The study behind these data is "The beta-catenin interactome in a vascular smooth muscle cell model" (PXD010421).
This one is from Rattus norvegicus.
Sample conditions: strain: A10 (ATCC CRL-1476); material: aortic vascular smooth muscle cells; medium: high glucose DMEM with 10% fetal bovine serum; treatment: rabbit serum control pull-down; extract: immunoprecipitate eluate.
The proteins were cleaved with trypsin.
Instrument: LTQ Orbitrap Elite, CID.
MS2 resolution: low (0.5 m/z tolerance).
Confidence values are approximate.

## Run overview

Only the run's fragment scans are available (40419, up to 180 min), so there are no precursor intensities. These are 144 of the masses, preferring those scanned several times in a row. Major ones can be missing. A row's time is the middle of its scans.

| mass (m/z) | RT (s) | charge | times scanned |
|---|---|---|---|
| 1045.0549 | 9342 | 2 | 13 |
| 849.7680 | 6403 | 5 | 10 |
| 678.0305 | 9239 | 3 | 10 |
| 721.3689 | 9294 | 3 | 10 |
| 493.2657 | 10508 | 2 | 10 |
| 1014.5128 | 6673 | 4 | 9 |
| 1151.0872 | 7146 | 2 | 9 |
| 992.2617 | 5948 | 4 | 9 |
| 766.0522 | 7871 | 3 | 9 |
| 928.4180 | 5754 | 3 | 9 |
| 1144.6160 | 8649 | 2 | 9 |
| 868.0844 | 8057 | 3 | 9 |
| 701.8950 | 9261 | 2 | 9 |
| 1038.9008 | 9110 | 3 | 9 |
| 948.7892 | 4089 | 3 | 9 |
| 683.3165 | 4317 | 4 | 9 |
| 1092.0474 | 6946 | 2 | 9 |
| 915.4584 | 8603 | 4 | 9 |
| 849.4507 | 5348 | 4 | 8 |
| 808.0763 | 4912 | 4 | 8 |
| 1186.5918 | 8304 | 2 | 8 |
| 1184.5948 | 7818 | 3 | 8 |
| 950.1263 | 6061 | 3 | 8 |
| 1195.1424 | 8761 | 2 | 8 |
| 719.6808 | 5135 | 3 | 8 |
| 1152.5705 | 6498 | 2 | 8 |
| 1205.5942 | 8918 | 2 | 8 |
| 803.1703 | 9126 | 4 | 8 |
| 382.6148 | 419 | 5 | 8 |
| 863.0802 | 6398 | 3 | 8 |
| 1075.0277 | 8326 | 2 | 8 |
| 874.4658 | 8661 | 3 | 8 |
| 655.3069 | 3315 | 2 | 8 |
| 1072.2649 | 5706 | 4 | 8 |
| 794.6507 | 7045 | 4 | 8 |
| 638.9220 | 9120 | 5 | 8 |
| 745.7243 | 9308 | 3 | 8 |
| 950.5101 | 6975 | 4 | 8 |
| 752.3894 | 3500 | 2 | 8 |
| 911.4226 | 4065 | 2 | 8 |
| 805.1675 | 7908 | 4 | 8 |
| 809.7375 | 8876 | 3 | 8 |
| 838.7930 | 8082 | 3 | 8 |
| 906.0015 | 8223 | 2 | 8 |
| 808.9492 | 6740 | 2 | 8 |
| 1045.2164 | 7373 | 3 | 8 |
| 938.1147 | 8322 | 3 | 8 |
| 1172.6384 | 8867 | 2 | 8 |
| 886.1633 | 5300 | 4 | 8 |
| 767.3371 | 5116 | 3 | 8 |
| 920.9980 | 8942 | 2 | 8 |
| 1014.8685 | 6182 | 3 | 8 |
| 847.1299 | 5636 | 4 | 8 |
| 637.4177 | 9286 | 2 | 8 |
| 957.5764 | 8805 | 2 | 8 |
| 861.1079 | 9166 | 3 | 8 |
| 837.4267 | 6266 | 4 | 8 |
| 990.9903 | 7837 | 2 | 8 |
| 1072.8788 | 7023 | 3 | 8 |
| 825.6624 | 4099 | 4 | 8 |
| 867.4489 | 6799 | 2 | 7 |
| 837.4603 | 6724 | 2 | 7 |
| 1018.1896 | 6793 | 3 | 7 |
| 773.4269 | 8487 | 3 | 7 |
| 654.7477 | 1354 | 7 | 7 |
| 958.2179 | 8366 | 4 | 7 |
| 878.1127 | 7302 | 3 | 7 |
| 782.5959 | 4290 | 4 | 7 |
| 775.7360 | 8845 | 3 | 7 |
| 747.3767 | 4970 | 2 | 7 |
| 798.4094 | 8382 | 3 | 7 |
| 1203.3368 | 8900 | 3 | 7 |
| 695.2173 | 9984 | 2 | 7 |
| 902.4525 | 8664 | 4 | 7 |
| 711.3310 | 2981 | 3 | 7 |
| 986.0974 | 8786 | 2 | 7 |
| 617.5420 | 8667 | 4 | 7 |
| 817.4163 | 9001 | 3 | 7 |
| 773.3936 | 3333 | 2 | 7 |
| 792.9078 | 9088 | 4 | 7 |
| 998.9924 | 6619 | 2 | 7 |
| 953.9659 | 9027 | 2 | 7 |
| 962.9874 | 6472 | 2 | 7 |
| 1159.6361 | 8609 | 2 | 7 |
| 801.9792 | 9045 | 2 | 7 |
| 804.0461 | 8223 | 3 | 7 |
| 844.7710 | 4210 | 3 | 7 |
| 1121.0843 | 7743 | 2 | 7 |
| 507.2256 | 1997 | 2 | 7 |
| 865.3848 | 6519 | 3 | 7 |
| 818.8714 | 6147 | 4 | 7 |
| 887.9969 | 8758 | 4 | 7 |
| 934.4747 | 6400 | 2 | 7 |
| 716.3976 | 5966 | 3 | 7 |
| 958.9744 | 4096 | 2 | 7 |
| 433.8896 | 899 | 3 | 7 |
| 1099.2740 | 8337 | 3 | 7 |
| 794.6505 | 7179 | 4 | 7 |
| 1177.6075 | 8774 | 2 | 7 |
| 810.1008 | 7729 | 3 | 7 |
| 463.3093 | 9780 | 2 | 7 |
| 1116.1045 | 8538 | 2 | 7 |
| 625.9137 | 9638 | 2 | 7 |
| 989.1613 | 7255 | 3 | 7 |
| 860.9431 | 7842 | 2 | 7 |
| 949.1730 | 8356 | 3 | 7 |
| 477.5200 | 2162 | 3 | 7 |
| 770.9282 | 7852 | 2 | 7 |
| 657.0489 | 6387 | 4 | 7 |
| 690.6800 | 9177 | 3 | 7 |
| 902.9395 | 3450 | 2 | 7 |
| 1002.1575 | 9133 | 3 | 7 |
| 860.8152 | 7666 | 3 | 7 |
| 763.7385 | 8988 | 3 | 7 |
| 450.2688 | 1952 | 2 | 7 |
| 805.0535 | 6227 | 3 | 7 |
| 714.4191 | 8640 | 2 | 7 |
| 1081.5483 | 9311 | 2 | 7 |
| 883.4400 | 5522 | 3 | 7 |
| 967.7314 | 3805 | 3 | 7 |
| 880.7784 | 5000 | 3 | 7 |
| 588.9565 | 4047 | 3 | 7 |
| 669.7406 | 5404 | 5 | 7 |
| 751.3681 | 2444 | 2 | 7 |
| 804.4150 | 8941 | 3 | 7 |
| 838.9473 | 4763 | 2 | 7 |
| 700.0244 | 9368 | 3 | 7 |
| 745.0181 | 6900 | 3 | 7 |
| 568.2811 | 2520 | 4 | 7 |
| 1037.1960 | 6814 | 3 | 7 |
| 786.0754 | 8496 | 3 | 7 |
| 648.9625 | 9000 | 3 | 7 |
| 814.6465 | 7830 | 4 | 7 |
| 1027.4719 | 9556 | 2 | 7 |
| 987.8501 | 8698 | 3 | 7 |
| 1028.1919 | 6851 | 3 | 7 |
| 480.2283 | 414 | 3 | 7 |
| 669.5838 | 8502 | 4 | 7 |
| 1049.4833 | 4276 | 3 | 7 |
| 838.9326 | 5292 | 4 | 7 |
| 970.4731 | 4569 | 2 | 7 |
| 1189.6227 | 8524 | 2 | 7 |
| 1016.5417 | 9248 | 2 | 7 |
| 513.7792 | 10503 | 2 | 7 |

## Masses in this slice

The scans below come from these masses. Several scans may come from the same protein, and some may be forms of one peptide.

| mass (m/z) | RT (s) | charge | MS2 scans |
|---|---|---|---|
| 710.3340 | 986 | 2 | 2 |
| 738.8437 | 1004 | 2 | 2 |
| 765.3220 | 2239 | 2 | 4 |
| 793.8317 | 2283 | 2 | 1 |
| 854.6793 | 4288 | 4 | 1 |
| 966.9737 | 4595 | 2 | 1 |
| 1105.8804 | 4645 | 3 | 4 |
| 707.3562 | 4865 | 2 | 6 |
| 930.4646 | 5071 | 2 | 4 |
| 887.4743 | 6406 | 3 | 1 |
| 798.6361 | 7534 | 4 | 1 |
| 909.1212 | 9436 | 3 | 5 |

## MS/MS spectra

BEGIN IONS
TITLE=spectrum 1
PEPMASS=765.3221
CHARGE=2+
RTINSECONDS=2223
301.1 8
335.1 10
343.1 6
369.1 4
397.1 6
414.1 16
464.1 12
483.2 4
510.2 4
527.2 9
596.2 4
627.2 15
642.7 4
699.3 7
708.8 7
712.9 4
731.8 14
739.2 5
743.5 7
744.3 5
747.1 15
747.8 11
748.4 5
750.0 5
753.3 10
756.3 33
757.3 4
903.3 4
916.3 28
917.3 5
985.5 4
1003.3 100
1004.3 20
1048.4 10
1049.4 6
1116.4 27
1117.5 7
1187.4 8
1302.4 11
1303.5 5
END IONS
Explained peaks:
| m/z | ion |
|---|---|
| 335.1 | y2 |
| 343.1 | b3 |
| 397.1 | b4-NH3 |
| 414.1 | b4 |
| 464.1 | y3 |
| 510.2 | b5-NH3 |
| 527.2 | b5 |
| 596.2 | b6-H2O |
| 627.2 | y4 |
| 642.7 | y10-H2O²⁺ |
| 708.8 | y11²⁺ |
| 739.2 | y5-NH3 |
| 903.3 | b8 |
| 916.3 | y6 |
| 917.3 | y6 M+1 |
| 1003.3 | y7 |
| 1004.3 | y7 M+1 |
| 1048.4 | b9-H2O |
| 1116.4 | y8 |
| 1117.5 | y8 M+1 |
| 1187.4 | y9 |
| 1302.4 | y10 |
| 1303.5 | y10 M+1 |
Candidate sequences:
#1 INDALSC[+57.0215]EYEC[+57.0215]R (0.99)
Protein: Family with sequence similarity 98, member B (Fam98b, D4AE02)

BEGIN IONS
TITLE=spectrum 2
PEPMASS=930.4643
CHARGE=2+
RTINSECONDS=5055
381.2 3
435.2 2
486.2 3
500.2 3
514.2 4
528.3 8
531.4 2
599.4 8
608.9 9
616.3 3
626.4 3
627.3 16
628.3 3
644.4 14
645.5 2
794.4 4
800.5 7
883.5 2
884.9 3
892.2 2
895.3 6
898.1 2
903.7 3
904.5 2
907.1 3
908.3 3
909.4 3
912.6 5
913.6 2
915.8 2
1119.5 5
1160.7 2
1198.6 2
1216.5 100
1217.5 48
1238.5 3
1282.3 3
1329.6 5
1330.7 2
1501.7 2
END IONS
Explained peaks:
| m/z | ion |
|---|---|
| 435.2 | y3 |
| 514.2 | b5-NH3 |
| 531.4 | b5 |
| 608.9 | y10²⁺ |
| 616.3 | a6 |
| 626.4 | b6-H2O |
| 627.3 | b6-NH3 |
| 628.3 | b6-NH3 M+1 |
| 644.4 | b6 |
| 645.5 | b6 M+1 |
| 794.4 | y6 |
| 800.5 | y14²⁺ |
| 1119.5 | y9 |
| 1198.6 | y10-H2O |
| 1216.5 | y10 |
| 1217.5 | y10 M+1 |
| 1329.6 | y11 |
| 1330.7 | y11 M+1 |
Candidate sequences:
#1 LFVGNLPPDITEEEMR (0.90)
Protein: Non-POU domain-containing octamer-binding protein (Nono, Q5FVM4)

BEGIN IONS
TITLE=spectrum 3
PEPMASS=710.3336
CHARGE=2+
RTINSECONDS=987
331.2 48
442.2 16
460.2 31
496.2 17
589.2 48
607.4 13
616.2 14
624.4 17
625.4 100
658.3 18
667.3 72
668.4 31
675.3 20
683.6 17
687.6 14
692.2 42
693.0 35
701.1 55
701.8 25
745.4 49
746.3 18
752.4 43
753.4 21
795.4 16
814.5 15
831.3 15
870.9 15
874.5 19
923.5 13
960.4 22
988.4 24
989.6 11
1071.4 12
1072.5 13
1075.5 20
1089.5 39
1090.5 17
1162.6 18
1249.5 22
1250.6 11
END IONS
Explained peaks:
| m/z | ion |
|---|---|
| 331.2 | y3 |
| 442.2 | y4-H2O |
| 460.2 | y4 |
| 589.2 | y5 |
| 625.4 | y12²⁺ |
| 658.3 | b7-NH3 |
| 675.3 | b7 |
| 701.1 | parent-H2O²⁺ |
| 745.4 | y7 |
| 746.3 | y7 M+1 |
| 831.3 | b9 |
| 874.5 | y8 |
| 960.4 | b10 |
| 988.4 | y9 |
| 989.6 | y9 M+1 |
| 1071.4 | b11-H2O |
| 1072.5 | b11-NH3 |
| 1075.5 | y10 |
| 1089.5 | b11 |
| 1090.5 | b11 M+1 |
| 1162.6 | y11 |
| 1249.5 | y12 |
| 1250.6 | y12 M+1 |
Candidate sequences:
#1 GISSSNEGVEEPSK (0.99)
Protein: CDKN2A-interacting protein (Cdkn2aip, Q5U2X0)

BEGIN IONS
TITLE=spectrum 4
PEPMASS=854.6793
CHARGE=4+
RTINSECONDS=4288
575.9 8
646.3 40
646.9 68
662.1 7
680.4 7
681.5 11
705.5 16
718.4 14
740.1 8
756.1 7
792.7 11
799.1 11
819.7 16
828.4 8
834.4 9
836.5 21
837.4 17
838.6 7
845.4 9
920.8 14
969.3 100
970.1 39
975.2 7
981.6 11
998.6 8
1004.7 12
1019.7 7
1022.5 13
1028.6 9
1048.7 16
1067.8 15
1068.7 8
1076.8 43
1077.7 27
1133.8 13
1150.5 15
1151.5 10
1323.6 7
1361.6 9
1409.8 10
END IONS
Explained peaks:
| m/z | ion |
|---|---|
| 575.9 | b12²⁺ |
| 646.9 | y18³⁺ |
| 680.4 | y19³⁺ |
| 740.1 | b16²⁺ |
| 756.1 | y22³⁺ |
| 799.1 | y24³⁺ |
| 834.4 | b8-H2O |
| 920.8 | y17²⁺ |
| 969.3 | y18²⁺ |
| 1022.5 | b10 |
| 1028.6 | y31³⁺ |
| 1048.7 | y20²⁺ |
| 1076.8 | y21²⁺ |
| 1133.8 | y22²⁺ |
| 1150.5 | b12 |
| 1151.5 | b12 M+1 |
Candidate sequences:
#1 FGQAATM[+15.9949]EGIGAIGGTPPAFN[+0.9840]RPAPGAEFAPNKR (0.35)
#2 FGQAATM[+15.9949]EGIGAIGGTPPAFNRPAPGAEFAPN[+0.9840]KR (0.20)
#3 FGQAATM[+15.9949]EGIGAIGGTPPAFNRPAPGAEFAPNKR at M+1 (0.05)
Protein: Non-POU domain-containing octamer-binding protein (Nono, Q5FVM4), if the peptide is right

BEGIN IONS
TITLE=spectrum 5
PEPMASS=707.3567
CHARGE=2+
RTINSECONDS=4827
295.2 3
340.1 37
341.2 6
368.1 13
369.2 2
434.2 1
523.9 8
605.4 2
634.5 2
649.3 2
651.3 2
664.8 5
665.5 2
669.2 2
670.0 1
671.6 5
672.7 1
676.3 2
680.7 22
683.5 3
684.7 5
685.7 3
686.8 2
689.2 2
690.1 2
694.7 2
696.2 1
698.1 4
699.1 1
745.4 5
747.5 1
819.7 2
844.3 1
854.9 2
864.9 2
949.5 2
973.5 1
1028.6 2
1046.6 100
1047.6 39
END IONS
Explained peaks:
| m/z | ion |
|---|---|
| 340.1 | a2 |
| 368.1 | b2 |
| 369.2 | b2 M+1 |
| 523.9 | y9²⁺ |
| 1046.6 | y9 |
| 1047.6 | y9 M+1 |
Candidate sequences:
#1 [+57.0215]-FYPSDITVTWK (0.85)

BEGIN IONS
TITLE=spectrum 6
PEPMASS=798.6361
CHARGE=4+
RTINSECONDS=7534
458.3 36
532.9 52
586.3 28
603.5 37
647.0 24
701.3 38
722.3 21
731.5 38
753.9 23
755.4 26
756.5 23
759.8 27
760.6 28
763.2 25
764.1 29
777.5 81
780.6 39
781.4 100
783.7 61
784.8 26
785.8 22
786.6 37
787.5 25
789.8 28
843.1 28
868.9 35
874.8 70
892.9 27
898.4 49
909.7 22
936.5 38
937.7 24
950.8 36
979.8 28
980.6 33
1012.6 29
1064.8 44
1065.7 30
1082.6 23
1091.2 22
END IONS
Explained peaks:
| m/z | ion |
|---|---|
| 458.3 | y3 |
| 532.9 | y8²⁺ |
| 586.3 | y4 |
| 647.0 | b14²⁺ or y10²⁺ |
| 701.3 | y5 |
| 753.9 | y12²⁺ |
| 759.8 | b16²⁺ |
| 892.9 | b18²⁺ |
| 898.4 | y24³⁺ |
| 936.5 | y25³⁺ |
| 950.8 | y15²⁺ or b19²⁺ |
| 1012.6 | y27³⁺ |
| 1064.8 | b21²⁺ or y8 |
Candidate sequences:
#1 GVDLDAPGSINGVPLLEVDLDSFEDKPWR with a calcium ion in place of two protons (+37.947 Da) (unlocalised) (0.40)
Protein: Pre-mRNA 3'-end-processing factor FIP1 (Fip1l1, Q5U317), if the peptide is right

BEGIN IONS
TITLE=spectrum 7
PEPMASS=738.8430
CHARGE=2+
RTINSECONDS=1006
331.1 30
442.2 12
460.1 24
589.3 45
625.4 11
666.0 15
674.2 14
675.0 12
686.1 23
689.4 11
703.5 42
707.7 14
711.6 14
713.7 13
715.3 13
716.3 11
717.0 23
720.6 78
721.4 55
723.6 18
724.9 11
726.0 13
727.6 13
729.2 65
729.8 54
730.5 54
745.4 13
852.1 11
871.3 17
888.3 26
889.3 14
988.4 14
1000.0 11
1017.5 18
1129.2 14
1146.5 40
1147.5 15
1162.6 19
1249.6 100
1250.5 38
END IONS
Compared with scan 3, the neutral mass is about 57.02 Da heavier. Recurring here: that scan's y3, y4, y5, y7, y9, y11, y12 and y12²⁺. Shifted by that mass: that scan's b9 to 888.3, b10 to 1017.5, b11 to 1146.5.
Explained peaks:
| m/z | ion |
|---|---|
| 331.1 | y3 |
| 442.2 | y4-H2O |
| 460.1 | y4 |
| 589.3 | y5 |
| 625.4 | y12²⁺ |
| 715.3 | b7-NH3 |
| 729.8 | parent-H2O²⁺ |
| 745.4 | y7 |
| 871.3 | b9-NH3 |
| 888.3 | b9 |
| 889.3 | b9 M+1 |
| 988.4 | y9 |
| 1017.5 | b10 |
| 1146.5 | b11 |
| 1147.5 | b11 M+1 |
| 1162.6 | y11 |
| 1249.6 | y12 |
| 1250.5 | y12 M+1 |
Candidate sequences:
#1 [+57.0215]-GISSSNEGVEEPSK (0.70)
Protein: CDKN2A-interacting protein (Cdkn2aip, Q5U2X0), if the peptide is right

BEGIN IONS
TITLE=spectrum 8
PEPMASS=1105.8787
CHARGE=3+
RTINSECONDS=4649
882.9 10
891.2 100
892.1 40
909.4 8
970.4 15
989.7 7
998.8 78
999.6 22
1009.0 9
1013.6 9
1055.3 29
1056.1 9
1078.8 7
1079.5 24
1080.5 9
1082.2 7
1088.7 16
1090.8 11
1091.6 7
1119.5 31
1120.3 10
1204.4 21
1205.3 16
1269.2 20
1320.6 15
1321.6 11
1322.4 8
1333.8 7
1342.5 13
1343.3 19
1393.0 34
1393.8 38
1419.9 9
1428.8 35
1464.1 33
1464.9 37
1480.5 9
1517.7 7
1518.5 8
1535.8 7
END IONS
Explained peaks:
| m/z | ion |
|---|---|
| 891.2 | y17²⁺ |
| 909.4 | b8 |
| 970.4 | y19²⁺ or y30-H2O³⁺ |
| 989.7 | y20-H2O²⁺ |
| 998.8 | y20²⁺ |
| 1055.3 | y21²⁺ |
| 1079.5 | b10 |
| 1080.5 | b10 M+1 |
| 1090.8 | y22²⁺ |
| 1119.5 | y23²⁺ or b11-NH3 |
| 1204.4 | y25²⁺ |
| 1320.6 | b13 |
| 1321.6 | b13 M+1 |
| 1342.5 | y27²⁺ |
| 1393.0 | y28²⁺ |
| 1464.1 | y30²⁺ |
| 1517.7 | b16-H2O |
| 1535.8 | b16 |
Candidate sequences:
#1 [+57.0215]-FGQAATM[+15.9949]EGIGAIGGTPPAFNRPAPGAEFAPNK (0.30)
Protein: Non-POU domain-containing octamer-binding protein (Nono, Q5FVM4), if the peptide is right

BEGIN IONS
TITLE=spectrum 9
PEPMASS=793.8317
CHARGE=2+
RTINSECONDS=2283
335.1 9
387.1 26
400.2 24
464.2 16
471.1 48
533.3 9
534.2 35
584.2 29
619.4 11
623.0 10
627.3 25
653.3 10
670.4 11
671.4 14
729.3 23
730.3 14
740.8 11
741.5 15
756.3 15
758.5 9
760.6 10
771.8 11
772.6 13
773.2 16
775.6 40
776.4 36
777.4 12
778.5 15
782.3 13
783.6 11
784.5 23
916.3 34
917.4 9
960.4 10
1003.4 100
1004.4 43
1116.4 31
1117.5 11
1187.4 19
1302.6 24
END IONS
Relative to scan 1, this peptide measures about 57.02 Da heavier. Recurring here: that scan's y2, y3, y4, y6, y7, y8, y9 and y10. Moved by the same mass: that scan's b3 to 400.2, b4 to 471.1, b5 to 584.2, b8 to 960.4.
Explained peaks:
| m/z | ion |
|---|---|
| 335.1 | y2 |
| 400.2 | b3 |
| 464.2 | y3 |
| 471.1 | b4 |
| 584.2 | b5 |
| 627.3 | y4 |
| 653.3 | b6-H2O |
| 671.4 | b6 |
| 756.3 | y5 |
| 916.3 | y6 |
| 917.4 | y6 M+1 |
| 960.4 | b8 |
| 1003.4 | y7 |
| 1004.4 | y7 M+1 |
| 1116.4 | y8 |
| 1117.5 | y8 M+1 |
| 1187.4 | y9 |
| 1302.6 | y10 |
Candidate sequences:
#1 [+57.0215]-INDALSC[+57.0215]EYEC[+57.0215]R (0.75)
Protein: Family with sequence similarity 98, member B (Fam98b, D4AE02), if the peptide is right

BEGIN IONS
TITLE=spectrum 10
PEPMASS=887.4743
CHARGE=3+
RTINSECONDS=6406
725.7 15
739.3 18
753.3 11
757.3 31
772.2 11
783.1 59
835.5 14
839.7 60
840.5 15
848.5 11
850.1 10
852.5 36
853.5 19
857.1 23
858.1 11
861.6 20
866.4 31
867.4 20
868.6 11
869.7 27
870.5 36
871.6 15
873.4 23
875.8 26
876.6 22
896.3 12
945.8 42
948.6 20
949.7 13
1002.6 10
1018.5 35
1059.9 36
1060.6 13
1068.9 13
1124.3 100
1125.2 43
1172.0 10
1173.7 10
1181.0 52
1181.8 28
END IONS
Explained peaks:
| m/z | ion |
|---|---|
| 725.7 | y13²⁺ |
| 753.3 | b7-H2O |
| 783.1 | y14²⁺ |
| 839.7 | y15²⁺ |
| 857.1 | b15²⁺ |
| 870.5 | b8 |
| 871.6 | b8 M+1 |
| 896.3 | y16²⁺ |
| 945.8 | y17²⁺ |
| 948.6 | y9 |
| 949.7 | y9 M+1 |
| 1059.9 | y19²⁺ |
| 1068.9 | b19²⁺ |
| 1124.3 | y20²⁺ |
| 1173.7 | y11-H2O |
| 1181.0 | y21²⁺ |
Candidate sequences:
#1 GNEIEDLVLLDEESRPVNLPPALK (0.90)
Protein: CDKN2A-interacting protein (Cdkn2aip, Q5U2X0)

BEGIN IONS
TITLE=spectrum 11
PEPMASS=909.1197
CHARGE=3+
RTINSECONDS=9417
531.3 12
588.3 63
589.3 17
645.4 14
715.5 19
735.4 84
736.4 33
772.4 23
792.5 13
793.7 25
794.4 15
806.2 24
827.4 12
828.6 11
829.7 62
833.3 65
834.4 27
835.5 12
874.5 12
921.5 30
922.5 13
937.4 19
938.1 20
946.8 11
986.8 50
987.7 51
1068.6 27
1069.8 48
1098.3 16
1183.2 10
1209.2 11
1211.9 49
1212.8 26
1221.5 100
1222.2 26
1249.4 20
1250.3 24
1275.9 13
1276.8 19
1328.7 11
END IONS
Explained peaks:
| m/z | ion |
|---|---|
| 531.3 | y4 |
| 588.3 | y5 |
| 589.3 | y5 M+1 |
| 645.4 | a5 |
| 735.4 | y6 |
| 736.4 | y6 M+1 |
| 772.4 | b6 |
| 829.7 | b14²⁺ |
| 921.5 | y8 |
| 922.5 | y8 M+1 |
| 946.8 | b16²⁺ |
| 1068.6 | y9 |
| 1069.8 | b18²⁺ |
| 1098.3 | b19²⁺ |
| 1211.9 | b21²⁺ |
| 1221.5 | y21²⁺ |
| 1328.7 | b11 |
Candidate sequences:
#1 [+57.0215]-NLPQYVSNELLEEAFSVFGQVER (0.35)
Protein: Non-POU domain-containing octamer-binding protein (Nono, Q5FVM4), if the peptide is right

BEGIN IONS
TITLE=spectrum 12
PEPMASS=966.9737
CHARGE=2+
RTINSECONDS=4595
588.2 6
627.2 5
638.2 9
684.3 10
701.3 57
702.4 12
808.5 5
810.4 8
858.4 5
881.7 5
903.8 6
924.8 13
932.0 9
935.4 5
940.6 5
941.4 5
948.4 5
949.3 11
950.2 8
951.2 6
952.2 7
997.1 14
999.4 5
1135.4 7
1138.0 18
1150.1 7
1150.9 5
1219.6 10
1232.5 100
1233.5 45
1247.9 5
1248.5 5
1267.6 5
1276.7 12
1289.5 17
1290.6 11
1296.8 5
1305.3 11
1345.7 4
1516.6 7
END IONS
Explained peaks:
| m/z | ion |
|---|---|
| 588.2 | b5 |
| 684.3 | b6-NH3 |
| 701.3 | b6 |
| 702.4 | b6 M+1 |
| 808.5 | y14²⁺ |
| 810.4 | y6 |
| 1135.4 | y9 |
| 1232.5 | y10 |
| 1233.5 | y10 M+1 |
| 1345.7 | y11 |
| 1516.6 | y13 |
Candidate sequences:
#1 [+57.0215]-LFVGNLPPDITEEEM[+15.9949]R (0.35)
Protein: Non-POU domain-containing octamer-binding protein (Nono, Q5FVM4), if the peptide is right

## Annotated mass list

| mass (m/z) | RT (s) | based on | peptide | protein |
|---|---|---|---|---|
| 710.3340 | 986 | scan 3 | GISSSNEGVEEPSK | Cdkn2aip |
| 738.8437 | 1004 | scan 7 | [+57.0215]-GISSSNEGVEEPSK (uncertain) | Cdkn2aip, if the peptide is right |
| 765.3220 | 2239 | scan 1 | INDALSC[+57.0215]EYEC[+57.0215]R | Fam98b |
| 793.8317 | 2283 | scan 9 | [+57.0215]-INDALSC[+57.0215]EYEC[+57.0215]R (uncertain) | Fam98b, if the peptide is right |
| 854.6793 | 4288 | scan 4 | FGQAATM[+15.9949]EGIGAIGGTPPAFN[+0.9840]RPAPGAEFAPNKR (only a guess) | Nono, if the peptide is right |
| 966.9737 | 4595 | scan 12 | [+57.0215]-LFVGNLPPDITEEEM[+15.9949]R (only a guess) | Nono, if the peptide is right |
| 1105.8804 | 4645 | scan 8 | [+57.0215]-FGQAATM[+15.9949]EGIGAIGGTPPAFNRPAPGAEFAPNK (only a guess) | Nono, if the peptide is right |
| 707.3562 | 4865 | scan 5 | [+57.0215]-FYPSDITVTWK | - |
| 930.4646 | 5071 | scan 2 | LFVGNLPPDITEEEMR | Nono |
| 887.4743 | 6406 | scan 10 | GNEIEDLVLLDEESRPVNLPPALK | Cdkn2aip |
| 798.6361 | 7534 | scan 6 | GVDLDAPGSINGVPLLEVDLDSFEDKPWR plus a calcium ion in place of two protons (+37.947 Da), site not determined (only a guess) | Fip1l1, if the peptide is right |
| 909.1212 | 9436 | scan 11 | [+57.0215]-NLPQYVSNELLEEAFSVFGQVER (only a guess) | Nono, if the peptide is right |

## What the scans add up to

- Scans 3 and 10: 2 peptides of CDKN2A-interacting protein (Cdkn2aip, Q5U2X0). These scans cover residues 122-135 and 541-564 of its 570 residues. Scan 7 may belong here too.